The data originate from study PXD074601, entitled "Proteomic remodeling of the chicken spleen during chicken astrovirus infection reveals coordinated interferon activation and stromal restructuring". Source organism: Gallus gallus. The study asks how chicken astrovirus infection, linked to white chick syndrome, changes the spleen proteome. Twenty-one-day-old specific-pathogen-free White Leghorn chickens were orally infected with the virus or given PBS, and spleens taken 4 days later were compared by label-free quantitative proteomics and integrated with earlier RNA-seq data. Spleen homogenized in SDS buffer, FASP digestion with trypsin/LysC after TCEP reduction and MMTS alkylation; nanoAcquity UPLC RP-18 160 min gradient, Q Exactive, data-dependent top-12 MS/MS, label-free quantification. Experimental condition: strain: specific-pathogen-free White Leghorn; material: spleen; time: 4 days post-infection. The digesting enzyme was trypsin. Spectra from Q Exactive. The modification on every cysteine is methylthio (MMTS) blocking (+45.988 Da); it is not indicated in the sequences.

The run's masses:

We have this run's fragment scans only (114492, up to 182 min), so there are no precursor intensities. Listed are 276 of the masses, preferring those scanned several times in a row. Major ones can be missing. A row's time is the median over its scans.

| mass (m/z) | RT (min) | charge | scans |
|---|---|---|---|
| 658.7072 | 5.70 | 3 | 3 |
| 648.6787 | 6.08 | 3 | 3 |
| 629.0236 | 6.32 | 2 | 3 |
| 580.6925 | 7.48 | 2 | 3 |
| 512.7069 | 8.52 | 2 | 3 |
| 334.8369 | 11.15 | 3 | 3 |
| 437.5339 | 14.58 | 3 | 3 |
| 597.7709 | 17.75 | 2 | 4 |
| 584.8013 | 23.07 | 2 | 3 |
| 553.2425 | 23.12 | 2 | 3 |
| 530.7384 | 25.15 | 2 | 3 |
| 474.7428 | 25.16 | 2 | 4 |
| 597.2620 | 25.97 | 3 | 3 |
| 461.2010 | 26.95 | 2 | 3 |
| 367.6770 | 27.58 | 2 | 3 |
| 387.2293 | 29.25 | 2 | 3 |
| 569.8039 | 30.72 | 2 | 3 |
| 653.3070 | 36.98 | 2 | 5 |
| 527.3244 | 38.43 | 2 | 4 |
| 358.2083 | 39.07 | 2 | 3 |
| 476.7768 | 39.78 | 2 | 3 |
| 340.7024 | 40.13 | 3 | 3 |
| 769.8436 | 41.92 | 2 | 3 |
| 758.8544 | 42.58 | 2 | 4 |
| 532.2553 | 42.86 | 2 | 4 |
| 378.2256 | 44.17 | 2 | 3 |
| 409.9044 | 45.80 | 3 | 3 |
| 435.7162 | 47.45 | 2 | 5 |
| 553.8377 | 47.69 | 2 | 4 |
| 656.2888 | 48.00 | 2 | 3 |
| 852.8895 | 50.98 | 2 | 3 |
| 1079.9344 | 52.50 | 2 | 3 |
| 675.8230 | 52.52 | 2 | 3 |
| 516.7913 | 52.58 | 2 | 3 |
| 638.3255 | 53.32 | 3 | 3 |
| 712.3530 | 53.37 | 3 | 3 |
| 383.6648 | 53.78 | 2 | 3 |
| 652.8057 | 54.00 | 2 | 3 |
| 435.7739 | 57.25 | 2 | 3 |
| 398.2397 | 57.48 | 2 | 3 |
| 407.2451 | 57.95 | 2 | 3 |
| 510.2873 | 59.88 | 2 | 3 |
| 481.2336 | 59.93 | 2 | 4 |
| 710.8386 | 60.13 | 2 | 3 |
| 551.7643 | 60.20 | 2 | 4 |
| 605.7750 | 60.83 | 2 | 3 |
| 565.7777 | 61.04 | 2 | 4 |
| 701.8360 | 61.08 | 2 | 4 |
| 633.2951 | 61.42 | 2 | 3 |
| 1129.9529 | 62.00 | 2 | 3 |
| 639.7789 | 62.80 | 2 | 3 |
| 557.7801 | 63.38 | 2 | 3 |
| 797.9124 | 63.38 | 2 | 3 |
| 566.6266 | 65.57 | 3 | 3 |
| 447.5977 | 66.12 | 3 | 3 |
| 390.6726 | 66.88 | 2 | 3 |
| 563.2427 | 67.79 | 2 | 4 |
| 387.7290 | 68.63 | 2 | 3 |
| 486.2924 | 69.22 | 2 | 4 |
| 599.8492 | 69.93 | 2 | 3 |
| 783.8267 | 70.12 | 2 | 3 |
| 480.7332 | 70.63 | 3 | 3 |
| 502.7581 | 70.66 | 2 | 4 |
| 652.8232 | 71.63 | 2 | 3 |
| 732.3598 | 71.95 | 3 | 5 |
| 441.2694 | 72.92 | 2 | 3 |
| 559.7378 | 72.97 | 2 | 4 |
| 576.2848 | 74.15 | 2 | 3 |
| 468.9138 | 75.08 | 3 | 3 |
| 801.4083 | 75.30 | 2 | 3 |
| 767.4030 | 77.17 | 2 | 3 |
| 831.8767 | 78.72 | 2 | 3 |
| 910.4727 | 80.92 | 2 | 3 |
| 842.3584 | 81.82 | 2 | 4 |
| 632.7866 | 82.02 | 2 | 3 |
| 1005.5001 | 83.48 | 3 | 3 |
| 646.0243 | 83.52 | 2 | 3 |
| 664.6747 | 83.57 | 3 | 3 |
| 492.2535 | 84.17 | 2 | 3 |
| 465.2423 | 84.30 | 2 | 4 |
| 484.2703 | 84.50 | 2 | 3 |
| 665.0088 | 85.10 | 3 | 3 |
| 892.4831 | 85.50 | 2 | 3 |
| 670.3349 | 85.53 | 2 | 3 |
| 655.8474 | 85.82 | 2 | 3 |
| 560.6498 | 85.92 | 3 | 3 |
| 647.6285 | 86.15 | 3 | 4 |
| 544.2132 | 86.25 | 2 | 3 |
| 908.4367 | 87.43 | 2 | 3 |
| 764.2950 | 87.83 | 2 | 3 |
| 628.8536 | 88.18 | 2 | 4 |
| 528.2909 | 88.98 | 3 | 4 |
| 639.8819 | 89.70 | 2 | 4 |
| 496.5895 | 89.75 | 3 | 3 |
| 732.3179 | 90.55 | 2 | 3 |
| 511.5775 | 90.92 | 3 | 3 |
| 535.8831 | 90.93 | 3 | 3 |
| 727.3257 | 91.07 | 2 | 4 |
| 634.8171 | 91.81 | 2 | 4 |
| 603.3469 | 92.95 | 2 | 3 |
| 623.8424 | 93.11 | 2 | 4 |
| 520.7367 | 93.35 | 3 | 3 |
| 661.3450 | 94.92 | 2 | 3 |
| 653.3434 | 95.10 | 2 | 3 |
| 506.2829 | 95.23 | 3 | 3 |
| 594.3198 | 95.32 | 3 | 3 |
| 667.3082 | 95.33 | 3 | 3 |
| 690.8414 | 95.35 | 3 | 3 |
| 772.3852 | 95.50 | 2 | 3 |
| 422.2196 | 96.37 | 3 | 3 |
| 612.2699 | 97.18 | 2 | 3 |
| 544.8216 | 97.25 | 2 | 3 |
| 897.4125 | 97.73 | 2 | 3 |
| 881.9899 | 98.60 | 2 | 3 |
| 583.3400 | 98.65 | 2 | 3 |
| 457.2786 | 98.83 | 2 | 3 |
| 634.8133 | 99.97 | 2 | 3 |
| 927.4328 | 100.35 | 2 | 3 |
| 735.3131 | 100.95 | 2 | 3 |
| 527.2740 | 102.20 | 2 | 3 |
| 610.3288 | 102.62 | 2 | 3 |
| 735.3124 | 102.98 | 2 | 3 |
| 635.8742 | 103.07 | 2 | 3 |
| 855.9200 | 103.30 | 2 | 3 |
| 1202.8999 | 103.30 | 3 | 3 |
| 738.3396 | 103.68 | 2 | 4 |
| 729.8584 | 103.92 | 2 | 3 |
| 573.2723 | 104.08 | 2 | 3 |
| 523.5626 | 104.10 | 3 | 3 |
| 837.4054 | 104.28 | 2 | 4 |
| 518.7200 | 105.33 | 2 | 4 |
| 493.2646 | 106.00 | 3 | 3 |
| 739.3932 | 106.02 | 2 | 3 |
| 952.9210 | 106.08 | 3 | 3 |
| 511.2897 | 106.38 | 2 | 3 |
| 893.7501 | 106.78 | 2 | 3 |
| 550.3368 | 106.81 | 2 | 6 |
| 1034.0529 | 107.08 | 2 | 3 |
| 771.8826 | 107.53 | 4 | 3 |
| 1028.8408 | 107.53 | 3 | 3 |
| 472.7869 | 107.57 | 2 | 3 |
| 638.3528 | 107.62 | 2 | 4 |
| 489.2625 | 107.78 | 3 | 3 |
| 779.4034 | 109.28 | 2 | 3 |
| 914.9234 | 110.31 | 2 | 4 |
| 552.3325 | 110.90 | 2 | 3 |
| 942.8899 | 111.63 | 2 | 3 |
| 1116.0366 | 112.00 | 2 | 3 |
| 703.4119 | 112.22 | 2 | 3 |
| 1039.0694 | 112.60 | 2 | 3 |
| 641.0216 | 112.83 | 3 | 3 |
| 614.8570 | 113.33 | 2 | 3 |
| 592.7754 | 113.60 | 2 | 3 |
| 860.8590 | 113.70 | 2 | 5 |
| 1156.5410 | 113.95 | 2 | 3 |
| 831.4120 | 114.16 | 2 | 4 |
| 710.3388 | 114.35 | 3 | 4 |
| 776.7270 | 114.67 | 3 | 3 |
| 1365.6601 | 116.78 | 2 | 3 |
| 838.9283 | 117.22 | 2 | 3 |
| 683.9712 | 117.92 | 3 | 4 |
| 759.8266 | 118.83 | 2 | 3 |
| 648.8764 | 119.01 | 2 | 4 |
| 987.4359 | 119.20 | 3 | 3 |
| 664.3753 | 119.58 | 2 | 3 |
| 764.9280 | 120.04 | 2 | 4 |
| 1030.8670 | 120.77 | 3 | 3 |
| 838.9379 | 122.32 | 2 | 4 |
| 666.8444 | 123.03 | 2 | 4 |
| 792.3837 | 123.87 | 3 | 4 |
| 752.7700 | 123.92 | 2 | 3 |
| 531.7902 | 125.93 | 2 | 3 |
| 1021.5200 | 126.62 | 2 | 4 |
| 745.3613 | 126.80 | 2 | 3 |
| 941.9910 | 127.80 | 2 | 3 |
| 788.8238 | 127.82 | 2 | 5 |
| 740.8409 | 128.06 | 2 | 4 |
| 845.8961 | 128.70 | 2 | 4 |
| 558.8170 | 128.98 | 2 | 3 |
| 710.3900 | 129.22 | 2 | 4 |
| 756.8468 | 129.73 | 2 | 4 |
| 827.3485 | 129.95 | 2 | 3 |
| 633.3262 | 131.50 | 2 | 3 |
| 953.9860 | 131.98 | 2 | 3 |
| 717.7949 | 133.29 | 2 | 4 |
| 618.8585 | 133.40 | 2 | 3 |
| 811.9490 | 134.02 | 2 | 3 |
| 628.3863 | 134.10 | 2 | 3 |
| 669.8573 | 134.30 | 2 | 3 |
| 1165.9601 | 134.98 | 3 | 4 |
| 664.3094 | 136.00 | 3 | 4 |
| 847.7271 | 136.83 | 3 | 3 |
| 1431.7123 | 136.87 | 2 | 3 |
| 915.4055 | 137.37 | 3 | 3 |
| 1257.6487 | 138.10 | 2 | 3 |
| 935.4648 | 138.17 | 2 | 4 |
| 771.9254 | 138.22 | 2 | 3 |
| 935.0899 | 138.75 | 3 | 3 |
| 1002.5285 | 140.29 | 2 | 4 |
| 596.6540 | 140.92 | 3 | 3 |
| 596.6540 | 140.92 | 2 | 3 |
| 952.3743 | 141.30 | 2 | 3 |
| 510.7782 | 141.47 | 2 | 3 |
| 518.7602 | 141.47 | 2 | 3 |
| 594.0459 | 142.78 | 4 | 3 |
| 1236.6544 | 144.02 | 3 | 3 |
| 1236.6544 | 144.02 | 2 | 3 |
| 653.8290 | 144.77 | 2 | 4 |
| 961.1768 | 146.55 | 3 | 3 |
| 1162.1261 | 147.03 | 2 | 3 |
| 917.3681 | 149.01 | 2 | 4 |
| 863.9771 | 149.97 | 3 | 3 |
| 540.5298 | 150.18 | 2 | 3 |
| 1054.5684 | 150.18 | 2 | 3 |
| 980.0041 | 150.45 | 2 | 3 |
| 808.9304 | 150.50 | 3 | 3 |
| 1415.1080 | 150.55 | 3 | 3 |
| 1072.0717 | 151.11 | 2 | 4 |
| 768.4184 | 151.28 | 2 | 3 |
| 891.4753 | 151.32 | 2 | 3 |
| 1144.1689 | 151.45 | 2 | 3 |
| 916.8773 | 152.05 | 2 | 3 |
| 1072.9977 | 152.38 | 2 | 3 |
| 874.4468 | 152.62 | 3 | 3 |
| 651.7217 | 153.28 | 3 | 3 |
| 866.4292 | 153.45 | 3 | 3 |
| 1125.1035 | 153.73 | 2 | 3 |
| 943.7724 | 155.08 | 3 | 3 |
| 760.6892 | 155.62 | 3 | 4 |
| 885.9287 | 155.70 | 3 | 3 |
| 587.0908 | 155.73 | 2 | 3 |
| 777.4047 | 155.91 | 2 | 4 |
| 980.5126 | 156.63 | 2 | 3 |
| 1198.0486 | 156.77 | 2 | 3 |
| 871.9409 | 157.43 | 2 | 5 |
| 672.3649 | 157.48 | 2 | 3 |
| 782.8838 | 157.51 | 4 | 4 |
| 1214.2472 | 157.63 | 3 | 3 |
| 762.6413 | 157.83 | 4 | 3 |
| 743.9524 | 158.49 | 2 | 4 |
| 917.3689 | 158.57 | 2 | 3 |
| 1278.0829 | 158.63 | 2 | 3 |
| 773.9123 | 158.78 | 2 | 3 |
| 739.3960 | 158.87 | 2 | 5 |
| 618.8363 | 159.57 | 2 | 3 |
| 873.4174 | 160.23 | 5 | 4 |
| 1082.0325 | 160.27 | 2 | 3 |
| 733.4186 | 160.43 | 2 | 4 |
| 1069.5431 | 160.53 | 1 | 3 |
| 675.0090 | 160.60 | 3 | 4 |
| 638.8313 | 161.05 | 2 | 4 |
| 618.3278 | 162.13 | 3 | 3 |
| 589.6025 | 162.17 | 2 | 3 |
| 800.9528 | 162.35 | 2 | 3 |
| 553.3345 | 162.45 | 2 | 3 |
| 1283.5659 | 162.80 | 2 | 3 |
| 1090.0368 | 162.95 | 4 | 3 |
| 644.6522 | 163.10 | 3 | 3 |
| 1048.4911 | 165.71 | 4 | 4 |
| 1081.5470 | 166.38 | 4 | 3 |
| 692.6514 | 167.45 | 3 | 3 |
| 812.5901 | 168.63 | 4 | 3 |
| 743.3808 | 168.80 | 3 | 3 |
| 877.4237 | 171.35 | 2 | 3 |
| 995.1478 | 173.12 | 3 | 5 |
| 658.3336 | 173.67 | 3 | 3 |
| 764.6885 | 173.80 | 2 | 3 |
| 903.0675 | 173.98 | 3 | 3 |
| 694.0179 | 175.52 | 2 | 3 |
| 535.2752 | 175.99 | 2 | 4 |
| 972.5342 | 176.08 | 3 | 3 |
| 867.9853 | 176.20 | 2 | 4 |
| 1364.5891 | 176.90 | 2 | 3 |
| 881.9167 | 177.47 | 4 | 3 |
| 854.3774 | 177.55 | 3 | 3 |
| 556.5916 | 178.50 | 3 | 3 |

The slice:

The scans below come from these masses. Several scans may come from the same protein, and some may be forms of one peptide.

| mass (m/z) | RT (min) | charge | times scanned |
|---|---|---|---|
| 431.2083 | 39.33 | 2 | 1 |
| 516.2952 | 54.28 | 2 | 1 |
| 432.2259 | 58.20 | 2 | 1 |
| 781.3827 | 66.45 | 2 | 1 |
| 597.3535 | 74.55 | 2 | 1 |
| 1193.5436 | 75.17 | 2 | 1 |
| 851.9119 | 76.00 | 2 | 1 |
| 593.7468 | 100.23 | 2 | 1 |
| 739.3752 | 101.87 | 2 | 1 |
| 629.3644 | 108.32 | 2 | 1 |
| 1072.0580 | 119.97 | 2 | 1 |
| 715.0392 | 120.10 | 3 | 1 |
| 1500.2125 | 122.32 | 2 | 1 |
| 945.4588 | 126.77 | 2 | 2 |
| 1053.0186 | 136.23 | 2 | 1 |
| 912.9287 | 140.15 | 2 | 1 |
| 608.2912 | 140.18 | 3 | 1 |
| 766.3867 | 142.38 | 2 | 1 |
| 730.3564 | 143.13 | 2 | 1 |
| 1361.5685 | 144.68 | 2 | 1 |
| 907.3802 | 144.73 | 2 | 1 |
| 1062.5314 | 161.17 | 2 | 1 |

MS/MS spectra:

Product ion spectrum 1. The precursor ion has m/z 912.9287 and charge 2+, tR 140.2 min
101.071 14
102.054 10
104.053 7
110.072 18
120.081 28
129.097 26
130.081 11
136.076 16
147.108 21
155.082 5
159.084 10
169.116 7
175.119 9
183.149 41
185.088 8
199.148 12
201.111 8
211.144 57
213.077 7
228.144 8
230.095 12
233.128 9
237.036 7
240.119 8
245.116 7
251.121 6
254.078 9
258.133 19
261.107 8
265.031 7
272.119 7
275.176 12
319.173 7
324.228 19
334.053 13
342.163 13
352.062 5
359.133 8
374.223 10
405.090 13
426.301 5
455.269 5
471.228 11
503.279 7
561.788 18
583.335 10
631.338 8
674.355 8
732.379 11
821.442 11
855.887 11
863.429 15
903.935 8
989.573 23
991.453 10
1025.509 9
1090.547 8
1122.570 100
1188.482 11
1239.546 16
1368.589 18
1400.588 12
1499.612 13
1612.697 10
Peak assignments: 275.18 [y2 +QK], 503.28 [y4 +EV], 631.34 [y5 +Q], 732.38 [y6 +T], 863.43 [y7 +M], 1090.55 [y9 +VQ], 1239.55 [y10 +C], 1368.59 [y11 +E], 1499.61 [y12 +M], 1612.70 [y13 +L], 211.14 [b2 +LP], 324.23 [b3 +L], 455.27 [b4 +M], 183.15 [a2], 471.23 [PLME internal], 101.07 [immonium Q], 102.05 [immonium E], 104.05 [immonium M]
Leading candidate: LPLMECVQMTQEVQK as its M+2 isotope
P(correct): 0.90
Competing matches: nothing close

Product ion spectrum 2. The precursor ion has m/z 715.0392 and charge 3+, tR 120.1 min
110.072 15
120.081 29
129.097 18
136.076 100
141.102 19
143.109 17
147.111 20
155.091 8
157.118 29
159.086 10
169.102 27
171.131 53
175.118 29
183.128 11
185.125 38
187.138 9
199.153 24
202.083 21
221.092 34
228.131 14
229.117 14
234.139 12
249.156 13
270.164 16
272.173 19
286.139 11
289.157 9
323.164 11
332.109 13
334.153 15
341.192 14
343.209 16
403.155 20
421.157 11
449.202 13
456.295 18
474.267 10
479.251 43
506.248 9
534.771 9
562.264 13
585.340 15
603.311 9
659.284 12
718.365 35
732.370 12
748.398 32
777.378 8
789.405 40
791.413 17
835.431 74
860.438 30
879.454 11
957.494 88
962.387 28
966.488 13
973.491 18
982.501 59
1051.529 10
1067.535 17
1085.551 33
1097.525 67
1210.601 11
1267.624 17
Peak assignments: 175.12 [y1 +R], 718.37 [y7], 789.41 [y8 +A], 860.44 [y9 +A], 957.49 [y10 +P], 479.25 [y10++], 1085.55 [y12 +GA], 202.08 [b2 +SN], 562.26 [b5 +FNV], 732.37 [b7 +AV], 534.77 [y12-NH3++], 120.08 [immonium F]
Leading candidate: SNFNVAVLNVGAPAAGMNAAVR
P(correct): 0.90
Competing matches: nothing close
Further peaks fit a co-eluting peptide: YGLDFSYELAPR/2 at m/z 715.85, with 221.09 [b2], 272.17 [y2], 343.21 [y3], 449.20 [b4], 456.30 [y4], 585.34 [y5], 748.40 [y6], 835.43 [y7], 982.50 [y8], 1097.53 [y9], 1267.62 [y11]

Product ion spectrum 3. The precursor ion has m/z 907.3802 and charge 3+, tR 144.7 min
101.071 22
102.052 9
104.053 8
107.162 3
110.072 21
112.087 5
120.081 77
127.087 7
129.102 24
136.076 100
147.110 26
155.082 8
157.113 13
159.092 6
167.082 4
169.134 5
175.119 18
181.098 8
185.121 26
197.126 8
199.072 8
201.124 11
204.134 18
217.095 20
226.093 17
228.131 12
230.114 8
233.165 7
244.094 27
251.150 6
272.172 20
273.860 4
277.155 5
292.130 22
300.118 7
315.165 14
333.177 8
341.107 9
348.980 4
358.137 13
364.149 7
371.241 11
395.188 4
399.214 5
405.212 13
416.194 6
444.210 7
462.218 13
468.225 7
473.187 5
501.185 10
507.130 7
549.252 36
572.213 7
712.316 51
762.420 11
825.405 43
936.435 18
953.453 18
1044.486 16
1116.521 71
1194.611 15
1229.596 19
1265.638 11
Peak assignments: 147.11 [y1 +K], 204.13 [y2 +G], 333.18 [y3 +E], 462.22 [y4 +E], 549.25 [y5 +S], 712.32 [y6 +Y], 825.41 [y7 +L], 953.45 [y8 +Q], 1116.52 [y9 +Y], 1229.60 [y10 +I], 244.09 [b2 +NE], 358.14 [b3 +N], 507.13 [b4 +C], 129.10 [y1-H2O], 315.17 [y3-H2O], 444.21 [y4-H2O], 936.44 [y8-NH3], 468.23 [y8-H2O++], 341.11 [b3-NH3], 277.16 [IY internal], 292.13 [YQ internal], 364.15 [TDF internal], 405.21 [IYQ internal], 101.07 [immonium Q], 120.08 [immonium F], 136.08 [immonium Y]
Leading candidate: NENCNENYTTDFIYQLYSEEGK
P(correct): 0.99
Competing matches: nothing close

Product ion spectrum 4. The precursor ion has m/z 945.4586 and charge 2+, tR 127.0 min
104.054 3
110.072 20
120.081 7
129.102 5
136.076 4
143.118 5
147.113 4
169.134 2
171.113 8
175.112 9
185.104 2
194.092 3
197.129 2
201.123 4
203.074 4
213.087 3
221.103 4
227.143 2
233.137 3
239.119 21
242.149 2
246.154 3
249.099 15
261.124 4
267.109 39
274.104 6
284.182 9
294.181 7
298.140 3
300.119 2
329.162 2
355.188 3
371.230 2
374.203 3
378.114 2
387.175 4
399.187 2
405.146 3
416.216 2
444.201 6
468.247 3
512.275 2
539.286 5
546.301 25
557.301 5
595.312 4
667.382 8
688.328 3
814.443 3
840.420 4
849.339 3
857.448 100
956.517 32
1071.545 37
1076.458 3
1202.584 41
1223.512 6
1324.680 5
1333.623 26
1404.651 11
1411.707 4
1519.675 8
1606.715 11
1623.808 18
Peak assignments: 246.15 [y2 +AR], 546.30 [y6], 857.45 [y9 +PVD], 956.52 [y10 +V], 1071.55 [y11 +D], 1202.58 [y12 +M], 1333.62 [y13 +M], 1404.65 [y14 +A], 1519.68 [y15 +D], 1606.72 [y16 +S], 171.11 [b2 +GL], 371.23 [b4 +LS], 557.30 [b6 +DA], 688.33 [b7 +M], 840.42 [y9-NH3], 468.25 [b5-H2O], 539.29 [b6-H2O], 143.12 [a2], 169.13 [VP-CO internal], 197.13 [VP internal], 201.12 [LS internal], 274.10 [SDA internal], 378.11 [MMD internal], 399.19 [PVDS internal], 405.15 [SDAM internal], 104.05 [immonium M]
Leading candidate: GLLSDAMMDVPVDSAAAAR
P(correct): 0.99
Competing matches: nothing close

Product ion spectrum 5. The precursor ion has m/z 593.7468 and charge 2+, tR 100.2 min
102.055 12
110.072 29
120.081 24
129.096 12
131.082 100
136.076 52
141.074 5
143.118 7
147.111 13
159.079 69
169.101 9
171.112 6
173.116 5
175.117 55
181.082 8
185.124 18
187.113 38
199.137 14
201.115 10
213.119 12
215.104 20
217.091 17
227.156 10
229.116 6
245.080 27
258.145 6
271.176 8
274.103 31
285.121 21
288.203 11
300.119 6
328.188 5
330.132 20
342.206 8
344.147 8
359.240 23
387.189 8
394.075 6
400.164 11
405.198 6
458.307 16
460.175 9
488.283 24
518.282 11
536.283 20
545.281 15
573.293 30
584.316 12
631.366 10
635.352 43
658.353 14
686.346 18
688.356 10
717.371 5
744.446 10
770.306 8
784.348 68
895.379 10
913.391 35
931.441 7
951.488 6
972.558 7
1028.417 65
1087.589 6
Peak assignments: 175.12 [y1 +R], 288.20 [y2 +L], 359.24 [y3 +A], 488.28 [y4 +E], 635.35 [y5 +F], 784.35 [y6 +C], 913.39 [y7 +E], 1028.42 [y8 +D], 159.08 [b2 +SA], 274.10 [b3 +D], 271.18 [y2-NH3], 895.38 [y7-H2O], 131.08 [a2], 394.08 [DEC internal], 102.06 [immonium E], 120.08 [immonium F]
Leading candidate: SADECFEALR
P(correct): 0.99
Competing matches: nothing close

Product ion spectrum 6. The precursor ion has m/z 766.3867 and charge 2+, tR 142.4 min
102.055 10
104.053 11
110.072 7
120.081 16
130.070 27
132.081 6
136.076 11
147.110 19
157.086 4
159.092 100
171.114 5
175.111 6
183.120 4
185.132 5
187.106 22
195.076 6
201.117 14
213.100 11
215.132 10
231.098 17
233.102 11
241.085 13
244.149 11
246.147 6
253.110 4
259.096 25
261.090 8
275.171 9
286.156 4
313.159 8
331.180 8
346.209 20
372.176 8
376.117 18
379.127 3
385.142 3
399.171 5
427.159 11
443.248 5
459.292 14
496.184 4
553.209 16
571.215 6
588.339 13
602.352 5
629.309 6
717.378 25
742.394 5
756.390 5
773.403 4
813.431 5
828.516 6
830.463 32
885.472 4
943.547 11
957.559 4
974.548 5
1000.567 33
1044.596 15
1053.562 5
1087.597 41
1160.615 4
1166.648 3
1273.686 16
Peak assignments: 147.11 [y1 +K], 275.17 [y2 +Q], 346.21 [y3 +A], 459.29 [y4 +L], 588.34 [y5 +E], 717.38 [y6 +E], 830.46 [y7 +L], 943.55 [y8 +L], 1000.57 [y9 +G], 1087.60 [y10 +S], 1273.69 [y11 +W], 259.10 [b2 +EE], 813.43 [y7-NH3], 241.09 [b2-H2O], 427.16 [b3-H2O], 571.22 [b5-H2O], 102.06 [a1], 231.10 [a2], 171.11 [GL internal], 372.18 [LEE internal], 159.09 [immonium W]
Leading candidate: EEWSGLLEELAQK
P(correct): 0.99
Competing matches: nothing close

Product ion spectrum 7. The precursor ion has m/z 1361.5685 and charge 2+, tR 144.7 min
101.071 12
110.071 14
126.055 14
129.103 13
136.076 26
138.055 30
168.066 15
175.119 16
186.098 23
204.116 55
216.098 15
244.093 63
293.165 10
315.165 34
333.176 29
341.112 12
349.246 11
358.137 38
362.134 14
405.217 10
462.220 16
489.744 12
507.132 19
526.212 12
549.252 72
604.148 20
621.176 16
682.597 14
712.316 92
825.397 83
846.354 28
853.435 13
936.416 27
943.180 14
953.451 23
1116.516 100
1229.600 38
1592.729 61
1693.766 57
Peak assignments: 333.18 [y3 +EGK], 462.22 [y4 +E], 549.25 [y5 +S], 712.32 [y6 +Y], 825.40 [y7 +L], 953.45 [y8 +Q], 1116.52 [y9 +Y], 1229.60 [y10 +I], 1592.73 [y13 +TDF], 1693.77 [y14 +T], 244.09 [b2 +NE], 358.14 [b3 +N], 507.13 [b4 +C], 621.18 [b5 +N], 129.10 [y1-H2O], 315.17 [y3-H2O], 936.42 [y8-NH3], 341.11 [b3-NH3], 604.15 [b5-NH3], 216.10 [a2], 101.07 [immonium Q], 136.08 [immonium Y]
Leading candidate: NENCNENYTTDFIYQLYSEEGK as its M+2 isotope
P(correct): 0.98
Competing matches: nothing close

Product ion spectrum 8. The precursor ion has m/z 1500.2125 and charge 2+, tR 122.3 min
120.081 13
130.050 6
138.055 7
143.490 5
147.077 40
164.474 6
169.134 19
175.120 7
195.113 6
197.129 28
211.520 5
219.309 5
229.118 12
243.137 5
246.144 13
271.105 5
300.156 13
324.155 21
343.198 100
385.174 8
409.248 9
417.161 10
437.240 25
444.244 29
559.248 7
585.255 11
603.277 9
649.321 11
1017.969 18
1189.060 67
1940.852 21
Peak assignments: 147.08 [y1 +Q], 246.14 [y2 +V], 343.20 [y3 +P], 444.24 [y4 +T], 1189.06 [y23++], 229.12 [b2 +ID], 300.16 [b3 +A], 130.05 [y1-NH3], 603.28 [b6-H2O], 169.13 [PV-CO internal], 195.11 [PP internal], 197.13 [PV internal], 324.16 [PPE internal], 437.24 [PPEL internal], 649.32 [PPELPD internal], 120.08 [immonium F]
Leading candidate: IDAFSSPPELPDVMKPQDSAGGANETPVQ as its M+2 isotope
P(correct): 0.90
Competing matches: nothing close

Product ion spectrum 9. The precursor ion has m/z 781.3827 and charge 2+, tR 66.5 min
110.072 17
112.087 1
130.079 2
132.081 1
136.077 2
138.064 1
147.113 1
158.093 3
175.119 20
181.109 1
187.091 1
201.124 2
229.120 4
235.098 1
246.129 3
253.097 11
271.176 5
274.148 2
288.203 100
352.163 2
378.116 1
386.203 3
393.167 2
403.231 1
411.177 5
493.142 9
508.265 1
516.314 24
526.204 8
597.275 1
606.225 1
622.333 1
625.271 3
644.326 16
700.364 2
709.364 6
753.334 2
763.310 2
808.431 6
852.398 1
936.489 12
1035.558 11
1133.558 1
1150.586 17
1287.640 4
Peak assignments: 175.12 [y1 +R], 622.33 [y5], 709.36 [y6 +S], 808.43 [y7 +V], 936.49 [y8 +Q], 1035.56 [y9 +V], 1150.59 [y10 +D], 1287.64 [y11 +H], 644.33 [y11++], 411.18 [b3 +SWH], 526.20 [b4 +D], 625.27 [b5 +V], 753.33 [b6 +Q], 852.40 [b7 +V], 158.09 [y1-NH3], 1133.56 [y10-NH3], 393.17 [b3-H2O], 597.28 [a5], 352.16 [HDV internal], 110.07 [immonium H], 112.09 [immonium R-NH3], 136.08 [immonium Y]
Leading candidate: SWHDVQVSNAYVR as its M+1 isotope
P(correct): 0.99
Competing matches: nothing close

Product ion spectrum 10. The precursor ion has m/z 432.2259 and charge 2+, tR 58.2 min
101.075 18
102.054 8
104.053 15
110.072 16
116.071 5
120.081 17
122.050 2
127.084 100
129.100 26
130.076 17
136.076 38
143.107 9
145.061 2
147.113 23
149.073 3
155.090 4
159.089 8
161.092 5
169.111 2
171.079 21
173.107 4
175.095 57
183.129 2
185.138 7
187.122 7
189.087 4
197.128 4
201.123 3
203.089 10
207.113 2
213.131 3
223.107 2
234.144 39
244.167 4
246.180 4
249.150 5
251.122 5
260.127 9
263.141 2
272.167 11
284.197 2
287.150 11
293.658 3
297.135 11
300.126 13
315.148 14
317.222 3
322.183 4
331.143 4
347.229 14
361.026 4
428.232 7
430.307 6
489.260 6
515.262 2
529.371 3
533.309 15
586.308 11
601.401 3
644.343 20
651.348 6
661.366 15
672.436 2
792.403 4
Peak assignments: 147.11 [y1 +K], 234.14 [y2 +S], 347.23 [y3 +I], 533.31 [y4 +W], 661.37 [y5 +Q], 792.40 [y6 +M], 331.14 [b3 +AMQ], 644.34 [y5-NH3], 322.18 [y5-H2O++], 428.23 [QWI internal], 515.26 [QWIS internal], 104.05 [immonium M], 159.09 [immonium W]
Leading candidate: AMQWISK
P(correct): 0.99
Competing matches: nothing close

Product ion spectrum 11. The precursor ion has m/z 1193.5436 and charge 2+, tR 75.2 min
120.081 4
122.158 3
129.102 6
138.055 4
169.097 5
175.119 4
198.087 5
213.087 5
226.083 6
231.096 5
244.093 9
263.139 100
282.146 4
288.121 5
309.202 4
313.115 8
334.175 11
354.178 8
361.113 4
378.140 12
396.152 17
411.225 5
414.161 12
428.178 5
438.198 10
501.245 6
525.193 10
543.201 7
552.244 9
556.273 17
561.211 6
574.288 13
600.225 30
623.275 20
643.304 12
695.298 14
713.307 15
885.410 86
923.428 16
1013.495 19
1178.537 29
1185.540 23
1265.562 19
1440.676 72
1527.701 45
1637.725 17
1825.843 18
Peak assignments: 263.14 [y2 +PF], 334.18 [y3 +A], 885.41 [y8], 1013.50 [y9 +K], 1185.54 [y11 +GD], 1440.68 [y14 +PSA], 1527.70 [y15 +S], 1825.84 [y18 +GLQ], 244.09 [b2 +EN], 561.21 [b5 +STE], 1637.73 [y16-H2O], 226.08 [b2-H2O], 313.12 [b3-H2O], 414.16 [b4-H2O], 543.20 [b5-H2O], 600.23 [b6-H2O], 713.31 [b7-H2O], 169.10 [AP internal], 213.09 [TE-H2O internal], 231.10 [TE internal], 428.18 [PSAGD internal], 438.20 [PPQD internal], 556.27 [PSAGDK internal], 623.28 [PPQDNA internal], 120.08 [immonium F]
Leading candidate: ENSTEGLQSPSAGDKPPQDNAPF
P(correct): 0.90
Competing matches: nothing close

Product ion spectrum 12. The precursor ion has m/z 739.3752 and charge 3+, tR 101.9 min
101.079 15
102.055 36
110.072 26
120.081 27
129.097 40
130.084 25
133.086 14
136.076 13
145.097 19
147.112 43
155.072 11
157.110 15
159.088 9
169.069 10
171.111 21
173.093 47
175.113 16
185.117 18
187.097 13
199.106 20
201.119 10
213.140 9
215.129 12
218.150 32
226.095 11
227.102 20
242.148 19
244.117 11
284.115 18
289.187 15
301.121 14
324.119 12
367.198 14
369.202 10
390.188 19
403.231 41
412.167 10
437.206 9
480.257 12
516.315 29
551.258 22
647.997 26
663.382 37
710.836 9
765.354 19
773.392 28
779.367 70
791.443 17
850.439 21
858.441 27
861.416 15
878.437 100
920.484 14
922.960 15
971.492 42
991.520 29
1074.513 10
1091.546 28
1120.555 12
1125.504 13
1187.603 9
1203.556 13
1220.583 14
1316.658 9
Peak assignments: 147.11 [y1 +K], 218.15 [y2 +A], 1187.60 [y10], 1316.66 [y11 +E], 773.39 [y14++ +SAA], 858.44 [y16++ +GL], 922.96 [y17++ +E], 971.49 [y18++ +P], 648.00 [y18+++], 173.09 [b2 +TA], 878.44 [b17++], 130.08 [y1-NH3], 145.10 [a2], 102.06 [immonium E]
Leading candidate: TATPEGLSAAEEEELRAEIAK as its M+1 isotope
P(correct): 0.99
Competing matches: nothing close

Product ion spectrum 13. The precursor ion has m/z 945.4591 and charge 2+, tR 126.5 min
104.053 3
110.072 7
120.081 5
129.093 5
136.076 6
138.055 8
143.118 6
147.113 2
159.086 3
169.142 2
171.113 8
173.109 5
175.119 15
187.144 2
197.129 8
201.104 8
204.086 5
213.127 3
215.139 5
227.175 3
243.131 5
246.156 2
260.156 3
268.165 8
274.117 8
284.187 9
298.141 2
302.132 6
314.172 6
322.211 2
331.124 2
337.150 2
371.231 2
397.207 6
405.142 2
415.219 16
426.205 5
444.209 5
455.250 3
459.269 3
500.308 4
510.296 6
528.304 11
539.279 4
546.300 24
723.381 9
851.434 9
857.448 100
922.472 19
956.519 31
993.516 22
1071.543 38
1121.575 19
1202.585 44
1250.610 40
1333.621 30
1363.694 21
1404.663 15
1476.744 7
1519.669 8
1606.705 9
The same precursor as scan 4. The peaks in common include scan 4's y2, y6, y9, y10, y11, y12, y13 and y14.
Peak assignments: 175.12 [y1 +R], 246.16 [y2 +A], 459.27 [y5 +AAA], 546.30 [y6 +S], 857.45 [y9 +PVD], 956.52 [y10 +V], 1071.54 [y11 +D], 1202.59 [y12 +M], 1333.62 [y13 +M], 1404.66 [y14 +A], 171.11 [b2 +GL], 371.23 [b4 +LS], 539.28 [b6-H2O], 143.12 [a2], 197.13 [VP internal], 227.18 [LL internal], 302.13 [VDS internal], 405.14 [SDAM internal], 104.05 [immonium M]
Leading candidate: GLLSDAMMDVPVDSAAAAR
P(correct): 0.99
Competing matches: nothing close

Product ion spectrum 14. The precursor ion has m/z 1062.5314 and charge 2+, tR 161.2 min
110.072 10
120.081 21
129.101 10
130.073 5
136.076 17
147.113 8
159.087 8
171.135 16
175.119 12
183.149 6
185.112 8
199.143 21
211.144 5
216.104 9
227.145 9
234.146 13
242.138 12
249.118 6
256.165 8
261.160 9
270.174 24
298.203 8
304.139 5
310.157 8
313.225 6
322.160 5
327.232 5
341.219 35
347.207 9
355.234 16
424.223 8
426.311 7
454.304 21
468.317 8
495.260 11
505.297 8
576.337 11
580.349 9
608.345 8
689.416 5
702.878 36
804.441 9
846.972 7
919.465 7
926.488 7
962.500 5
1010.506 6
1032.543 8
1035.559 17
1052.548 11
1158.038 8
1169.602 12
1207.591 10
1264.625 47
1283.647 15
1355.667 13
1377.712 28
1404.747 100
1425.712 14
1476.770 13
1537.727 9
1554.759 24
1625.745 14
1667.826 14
Peak assignments: 175.12 [y1 +R], 1035.56 [y10], 1207.59 [y12 +GD], 1264.63 [y13 +G], 1377.71 [y14 +I], 1476.77 [y15 +V], 1625.75 [y16 +C], 120.08 [immonium F]
Leading candidate: GITNLCVIGGDGSLTGANLFR
P(correct): 0.90
Competing matches: nothing close
Further peaks fit a co-eluting peptide: VVAALIEAANHIDDIAGTLSK/2 at m/z 1061.08, with 147.11 [y1], 199.14 [b2], 234.15 [y2], 341.22 [b4], 454.30 [b5], 505.30 [y5], 576.34 [y6], 689.42 [y7], 804.44 [y8], 919.47 [y9]

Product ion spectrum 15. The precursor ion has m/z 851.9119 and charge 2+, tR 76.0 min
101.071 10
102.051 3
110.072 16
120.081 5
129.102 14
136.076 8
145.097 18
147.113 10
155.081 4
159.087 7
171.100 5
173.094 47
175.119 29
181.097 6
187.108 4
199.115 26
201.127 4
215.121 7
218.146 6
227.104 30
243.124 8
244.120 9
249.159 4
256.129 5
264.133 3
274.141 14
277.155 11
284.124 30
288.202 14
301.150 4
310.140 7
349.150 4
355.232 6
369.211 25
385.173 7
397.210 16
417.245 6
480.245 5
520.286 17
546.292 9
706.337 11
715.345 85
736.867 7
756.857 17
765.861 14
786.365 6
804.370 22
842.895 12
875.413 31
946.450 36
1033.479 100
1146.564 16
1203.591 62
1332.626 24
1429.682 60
Peak assignments: 175.12 [y1 +R], 288.20 [y2 +L], 417.25 [y3 +E], 546.29 [y4 +E], 804.37 [y6 +EE], 875.41 [y7 +A], 946.45 [y8 +A], 1033.48 [y9 +S], 1146.56 [y10 +L], 1203.59 [y11 +G], 1332.63 [y12 +E], 1429.68 [y13 +P], 715.35 [y13++], 765.86 [y14++ +T], 173.09 [b2 +TA], 274.14 [b3 +T], 786.37 [y6-H2O], 706.34 [y13-H2O++], 756.86 [y14-H2O++], 155.08 [b2-H2O], 256.13 [b3-H2O], 145.10 [a2], 842.90 [prec-H2O++], 227.10 [PE internal], 284.12 [PEG internal], 385.17 [TPEG internal], 397.21 [PEGL internal]
Leading candidate: TATPEGLSAAEEEELR
P(correct): 0.99
Competing matches: nothing close

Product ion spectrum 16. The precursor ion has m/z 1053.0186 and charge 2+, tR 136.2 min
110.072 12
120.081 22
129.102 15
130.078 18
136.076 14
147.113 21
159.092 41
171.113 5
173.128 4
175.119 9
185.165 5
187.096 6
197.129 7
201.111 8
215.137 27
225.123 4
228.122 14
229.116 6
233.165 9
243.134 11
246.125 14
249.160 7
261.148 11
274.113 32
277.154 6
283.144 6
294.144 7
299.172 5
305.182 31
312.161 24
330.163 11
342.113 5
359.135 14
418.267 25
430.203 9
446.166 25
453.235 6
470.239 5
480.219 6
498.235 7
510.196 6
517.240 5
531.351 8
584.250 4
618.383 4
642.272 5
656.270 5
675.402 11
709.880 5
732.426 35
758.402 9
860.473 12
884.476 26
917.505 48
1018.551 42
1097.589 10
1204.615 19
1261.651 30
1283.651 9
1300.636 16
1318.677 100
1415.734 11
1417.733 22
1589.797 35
Peak assignments: 147.11 [y1 +K], 305.18 [y3 +GT], 418.27 [y4 +L], 531.35 [y5 +I], 618.38 [y6 +S], 675.40 [y7 +G], 732.43 [y8 +G], 860.47 [y9 +Q], 917.51 [y10 +G], 1018.55 [y11 +T], 1204.62 [y12 +W], 1261.65 [y13 +G], 1318.68 [y14 +G], 1417.73 [y15 +V], 1589.80 [y17 +GD], 243.13 [b2 +EI], 330.16 [b3 +S], 129.10 [y1-H2O], 225.12 [b2-H2O], 498.24 [b4-H2O], 215.14 [a2], 171.11 [LG internal], 359.14 [WGD internal], 446.17 [SWGD internal], 159.09 [immonium W]
Leading candidate: EISWGDVGGWTGQGGSILGTK
P(correct): 0.99
Competing matches: nothing close

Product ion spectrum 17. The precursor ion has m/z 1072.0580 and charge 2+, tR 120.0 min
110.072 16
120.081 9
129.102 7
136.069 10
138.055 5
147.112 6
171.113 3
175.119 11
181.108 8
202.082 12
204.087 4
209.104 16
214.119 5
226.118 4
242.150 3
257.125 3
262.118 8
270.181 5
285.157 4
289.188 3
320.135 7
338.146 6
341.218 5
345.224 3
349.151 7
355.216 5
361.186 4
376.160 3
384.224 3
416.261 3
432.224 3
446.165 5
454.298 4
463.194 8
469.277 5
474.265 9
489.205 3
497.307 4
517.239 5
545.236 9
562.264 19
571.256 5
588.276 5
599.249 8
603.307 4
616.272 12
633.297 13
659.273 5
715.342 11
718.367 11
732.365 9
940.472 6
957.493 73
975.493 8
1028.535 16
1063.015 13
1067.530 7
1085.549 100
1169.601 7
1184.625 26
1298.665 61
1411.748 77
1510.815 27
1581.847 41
Same neutral mass as scan 2, at another charge and at about the same time. The peaks in common include scan 2's b2, b5, b7, y1, y7, y10 and y12.
Peak assignments: 175.12 [y1 +R], 345.22 [y3 +AV], 416.26 [y4 +A], 718.37 [y7 +GMN], 957.49 [y10 +PAA], 1028.54 [y11 +A], 1085.55 [y12 +G], 1184.63 [y13 +V], 1298.67 [y14 +N], 1411.75 [y15 +L], 1510.82 [y16 +V], 1581.85 [y17 +A], 202.08 [b2 +SN], 349.15 [b3 +F], 463.19 [b4 +N], 562.26 [b5 +V], 633.30 [b6 +A], 732.37 [b7 +V], 940.47 [y10-NH3], 446.17 [b4-NH3], 545.24 [b5-NH3], 616.27 [b6-NH3], 715.34 [b7-NH3], 1169.60 [b12-NH3], 171.11 [VA internal], 214.12 [NV internal], 226.12 [GAP internal], 242.15 [AAV internal], 257.13 [NAA internal], 262.12 [NF internal], 270.18 [VAV internal], 285.16 [NVA internal], 361.19 [FNV internal], 376.16 [NFN internal], 384.22 [NVAV internal], 432.22 [FNVA internal], 120.08 [immonium F]
Leading candidate: SNFNVAVLNVGAPAAGMNAAVR
P(correct): 0.99
Competing matches: nothing close

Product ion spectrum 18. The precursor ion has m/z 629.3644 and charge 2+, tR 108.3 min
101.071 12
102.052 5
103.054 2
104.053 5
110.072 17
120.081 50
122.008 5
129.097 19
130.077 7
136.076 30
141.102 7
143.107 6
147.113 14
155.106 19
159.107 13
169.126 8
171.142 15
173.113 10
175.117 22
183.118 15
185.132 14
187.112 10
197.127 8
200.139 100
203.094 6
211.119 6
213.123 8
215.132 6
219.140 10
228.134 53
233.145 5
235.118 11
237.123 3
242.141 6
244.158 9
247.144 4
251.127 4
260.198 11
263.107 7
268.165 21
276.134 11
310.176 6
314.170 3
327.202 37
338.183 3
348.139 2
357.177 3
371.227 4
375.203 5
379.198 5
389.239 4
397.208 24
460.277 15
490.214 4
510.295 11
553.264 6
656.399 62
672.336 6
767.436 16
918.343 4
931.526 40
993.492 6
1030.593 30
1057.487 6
Peak assignments: 147.11 [y1 +K], 260.20 [y2 +L], 389.24 [y3 +E], 460.28 [y4 +A], 656.40 [y6 +PV], 931.53 [y8 +FQ], 1030.59 [y9 +V], 228.13 [b2 +NL], 327.20 [b3 +V], 371.23 [y3-H2O], 767.44 [y7-NH3], 310.18 [b3-NH3], 200.14 [a2], 197.13 [PV internal], 247.14 [VF internal], 268.17 [PVA internal], 276.13 [FQ internal], 314.17 [AEL internal], 375.20 [VFQ internal], 397.21 [PVAE internal], 510.30 [PVAEL internal], 101.07 [immonium Q], 120.08 [immonium F]
Leading candidate: NLVFQPVAELK
P(correct): 0.99
Competing matches: nothing close

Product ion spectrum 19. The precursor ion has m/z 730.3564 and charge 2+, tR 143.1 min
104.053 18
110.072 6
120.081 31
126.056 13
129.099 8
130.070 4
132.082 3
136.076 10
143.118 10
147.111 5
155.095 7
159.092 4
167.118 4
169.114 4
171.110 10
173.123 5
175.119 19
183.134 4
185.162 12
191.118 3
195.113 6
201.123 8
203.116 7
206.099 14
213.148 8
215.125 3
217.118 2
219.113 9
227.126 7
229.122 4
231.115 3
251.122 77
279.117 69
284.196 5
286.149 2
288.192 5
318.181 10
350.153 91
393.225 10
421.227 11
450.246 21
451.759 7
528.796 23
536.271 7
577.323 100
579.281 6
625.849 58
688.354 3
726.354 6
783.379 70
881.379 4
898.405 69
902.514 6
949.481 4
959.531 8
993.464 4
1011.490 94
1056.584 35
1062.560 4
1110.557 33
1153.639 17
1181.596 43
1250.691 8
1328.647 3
Peak assignments: 175.12 [y1 +R], 393.23 [y3 +FA], 450.25 [y4 +G], 726.35 [y6 +FE], 783.38 [y7 +G], 898.41 [y8 +D], 1011.49 [y9 +I], 1110.56 [y10 +V], 1181.60 [y11 +A], 279.12 [b2 +MF], 350.15 [b3 +A], 881.38 [y8-NH3], 251.12 [a2], 191.12 [FA-CO internal], 219.11 [FA internal], 284.20 [AVI internal], 318.18 [FAV internal], 104.05 [immonium M], 120.08 [immonium F]
Leading candidate: MFAVIDGFEGFAR
P(correct): 0.99
Competing matches: nothing close

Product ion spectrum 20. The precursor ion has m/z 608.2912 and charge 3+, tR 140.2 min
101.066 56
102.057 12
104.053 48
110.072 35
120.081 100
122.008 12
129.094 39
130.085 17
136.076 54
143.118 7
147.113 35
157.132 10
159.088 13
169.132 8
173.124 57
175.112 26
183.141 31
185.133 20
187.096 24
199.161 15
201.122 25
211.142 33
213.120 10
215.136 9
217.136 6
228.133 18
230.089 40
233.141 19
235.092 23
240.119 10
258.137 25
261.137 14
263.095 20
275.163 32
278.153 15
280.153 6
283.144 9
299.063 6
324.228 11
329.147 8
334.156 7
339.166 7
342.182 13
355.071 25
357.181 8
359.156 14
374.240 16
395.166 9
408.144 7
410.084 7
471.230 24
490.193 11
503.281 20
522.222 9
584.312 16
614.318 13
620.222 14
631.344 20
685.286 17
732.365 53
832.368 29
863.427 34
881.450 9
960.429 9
Peak assignments: 147.11 [y1 +K], 374.24 [y3 +VQ], 503.28 [y4 +E], 631.34 [y5 +Q], 863.43 [y7 +MT], 211.14 [b2 +LP], 324.23 [b3 +L], 584.31 [b5 +ME], 832.37 [b7 +CV], 960.43 [b8 +Q], 130.09 [y1-NH3], 614.32 [y5-NH3], 342.18 [PLM internal], 359.16 [TQE internal], 410.08 [MEC internal], 471.23 [PLME internal], 490.19 [MTQE internal], 620.22 [PLMEC internal], 104.05 [immonium M]
Leading candidate: LPLMECVQMTQEVQK
P(correct): 0.99
Competing matches: nothing close

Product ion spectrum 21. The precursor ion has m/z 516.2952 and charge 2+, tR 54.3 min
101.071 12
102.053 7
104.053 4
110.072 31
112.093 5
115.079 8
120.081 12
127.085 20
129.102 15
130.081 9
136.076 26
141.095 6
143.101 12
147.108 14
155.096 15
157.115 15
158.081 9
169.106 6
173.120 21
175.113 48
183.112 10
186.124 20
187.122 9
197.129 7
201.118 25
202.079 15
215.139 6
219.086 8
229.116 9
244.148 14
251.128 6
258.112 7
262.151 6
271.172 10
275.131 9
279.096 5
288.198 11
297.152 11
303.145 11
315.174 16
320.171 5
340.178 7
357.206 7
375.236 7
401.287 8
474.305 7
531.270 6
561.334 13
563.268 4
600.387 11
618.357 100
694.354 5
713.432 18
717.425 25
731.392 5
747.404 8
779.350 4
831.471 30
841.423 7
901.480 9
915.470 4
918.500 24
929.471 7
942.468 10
Peak assignments: 262.15 [y2 +SR], 375.24 [y3 +I], 474.31 [y4 +V], 561.33 [y5 +S], 618.36 [y6 +G], 717.43 [y7 +V], 831.47 [y8 +N], 918.50 [y9 +S], 901.48 [y9-NH3], 183.11 [b2-H2O]
Leading candidate: LSNVGSVISR
P(correct): 0.99
Competing matches: nothing close

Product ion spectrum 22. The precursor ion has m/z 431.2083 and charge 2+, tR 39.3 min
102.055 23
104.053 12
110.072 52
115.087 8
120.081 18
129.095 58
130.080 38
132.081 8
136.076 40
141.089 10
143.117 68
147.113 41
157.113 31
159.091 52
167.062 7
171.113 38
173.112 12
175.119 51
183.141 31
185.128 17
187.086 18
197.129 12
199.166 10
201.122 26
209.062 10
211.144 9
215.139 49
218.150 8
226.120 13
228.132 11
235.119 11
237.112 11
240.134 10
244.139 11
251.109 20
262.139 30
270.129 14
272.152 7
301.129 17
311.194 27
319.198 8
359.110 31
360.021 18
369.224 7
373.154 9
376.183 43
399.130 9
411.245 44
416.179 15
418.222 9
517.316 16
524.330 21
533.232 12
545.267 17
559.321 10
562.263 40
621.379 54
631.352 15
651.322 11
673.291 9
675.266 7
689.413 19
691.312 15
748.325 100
Peak assignments: 147.11 [y1 +K], 262.14 [y2 +D], 376.18 [y3 +N], 562.26 [y4 +W], 748.33 [y6 +GE], 171.11 [b2 +LG], 673.29 [y5-H2O], 143.12 [a2], 102.06 [immonium E], 159.09 [immonium W]
Leading candidate: LGEWNDK
P(correct): 0.99
Competing matches: nothing close

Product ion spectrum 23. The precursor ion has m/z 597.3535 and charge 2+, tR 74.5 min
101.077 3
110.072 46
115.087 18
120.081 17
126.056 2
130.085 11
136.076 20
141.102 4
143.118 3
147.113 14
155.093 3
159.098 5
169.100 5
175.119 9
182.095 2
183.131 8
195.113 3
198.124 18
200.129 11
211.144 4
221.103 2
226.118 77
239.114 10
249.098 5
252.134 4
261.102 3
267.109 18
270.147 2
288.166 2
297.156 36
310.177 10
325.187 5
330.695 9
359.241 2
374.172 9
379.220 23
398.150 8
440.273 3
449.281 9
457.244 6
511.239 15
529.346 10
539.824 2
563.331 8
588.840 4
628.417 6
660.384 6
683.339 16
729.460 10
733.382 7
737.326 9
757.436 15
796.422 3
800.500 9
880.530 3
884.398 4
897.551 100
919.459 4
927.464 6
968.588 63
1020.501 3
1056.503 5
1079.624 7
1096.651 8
Peak assignments: 175.12 [y1 +R], 359.24 [y3 +AL], 529.35 [y5 +GL], 628.42 [y6 +V], 729.46 [y7 +T], 800.50 [y8 +A], 897.55 [y9 +P], 449.28 [y9++], 968.59 [y10 +A], 1096.65 [y11 +Q], 226.12 [b2 +PQ], 297.16 [b3 +A], 880.53 [y9-NH3], 440.27 [y9-H2O++], 1079.62 [y11-NH3], 539.82 [y11-H2O++], 198.12 [a2], 588.84 [prec-NH3++], 252.13 [PAT-H2O internal], 270.15 [PAT internal]
Leading candidate: PQAPATVGLALR
P(correct): 0.99
Competing matches: nothing close

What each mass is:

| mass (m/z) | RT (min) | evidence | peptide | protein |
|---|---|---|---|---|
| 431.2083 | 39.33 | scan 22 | LGEWNDK | TPD52L2 |
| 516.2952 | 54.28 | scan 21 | LSNVGSVISR | TPD52L2 |
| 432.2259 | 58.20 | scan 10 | AMQWISK | PFKP |
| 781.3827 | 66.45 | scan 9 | SWHDVQVSNAYVR as its M+1 isotope | TPD52L2 |
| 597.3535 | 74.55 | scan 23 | PQAPATVGLALR | ELOB |
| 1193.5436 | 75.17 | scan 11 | ENSTEGLQSPSAGDKPPQDNAPF | TPD52L2 |
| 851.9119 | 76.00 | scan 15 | TATPEGLSAAEEEELR | TPD52L2 |
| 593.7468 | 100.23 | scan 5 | SADECFEALR | ELOB |
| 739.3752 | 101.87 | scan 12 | TATPEGLSAAEEEELRAEIAK as its M+1 isotope | TPD52L2 |
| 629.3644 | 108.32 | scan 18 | NLVFQPVAELK | PFKP |
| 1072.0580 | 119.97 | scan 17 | SNFNVAVLNVGAPAAGMNAAVR | PFKP |
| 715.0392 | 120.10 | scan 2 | SNFNVAVLNVGAPAAGMNAAVR | PFKP |
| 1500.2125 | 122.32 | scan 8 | IDAFSSPPELPDVMKPQDSAGGANETPVQ as its M+2 isotope | ELOB |
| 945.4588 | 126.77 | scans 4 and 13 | GLLSDAMMDVPVDSAAAAR | TPD52L2 |
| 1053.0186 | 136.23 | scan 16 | EISWGDVGGWTGQGGSILGTK | PFKP |
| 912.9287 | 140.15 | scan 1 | LPLMECVQMTQEVQK as its M+2 isotope | PFKP |
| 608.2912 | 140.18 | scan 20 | LPLMECVQMTQEVQK | PFKP |
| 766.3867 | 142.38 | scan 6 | EEWSGLLEELAQK | PFKP |
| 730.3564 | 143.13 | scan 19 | MFAVIDGFEGFAR | PFKP |
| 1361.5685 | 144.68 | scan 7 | NENCNENYTTDFIYQLYSEEGK as its M+2 isotope | PFKP |
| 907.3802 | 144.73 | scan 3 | NENCNENYTTDFIYQLYSEEGK | PFKP |
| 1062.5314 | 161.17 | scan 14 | GITNLCVIGGDGSLTGANLFR | PFKP |

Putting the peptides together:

- Scans 1, 2, 3, 6, 7, 10, 14, 16, 17, 18, 19 and 20: 9 peptides of ATP-dependent 6-phosphofructokinase (PFKP, A0A8V0XHN0). These scans cover residues 109-142, 346-360, 400-421, 434-446, 451-471, 680-701, 735-741 and 769-779 of its 835 residues.
- Scans 4, 9, 11, 12, 13, 15, 21 and 22: 7 peptides of Tumor protein D52 like 2 (TPD52L2, A0A8V0ZVB1). These scans cover residues 16-55, 96-108, 113-119, 164-173 and 226-248 of its 248 residues.
- Scans 5, 8 and 23: 3 peptides of Elongin-B (ELOB, A0A8V0XCN3). These scans cover residues 86-136 of its 136 residues.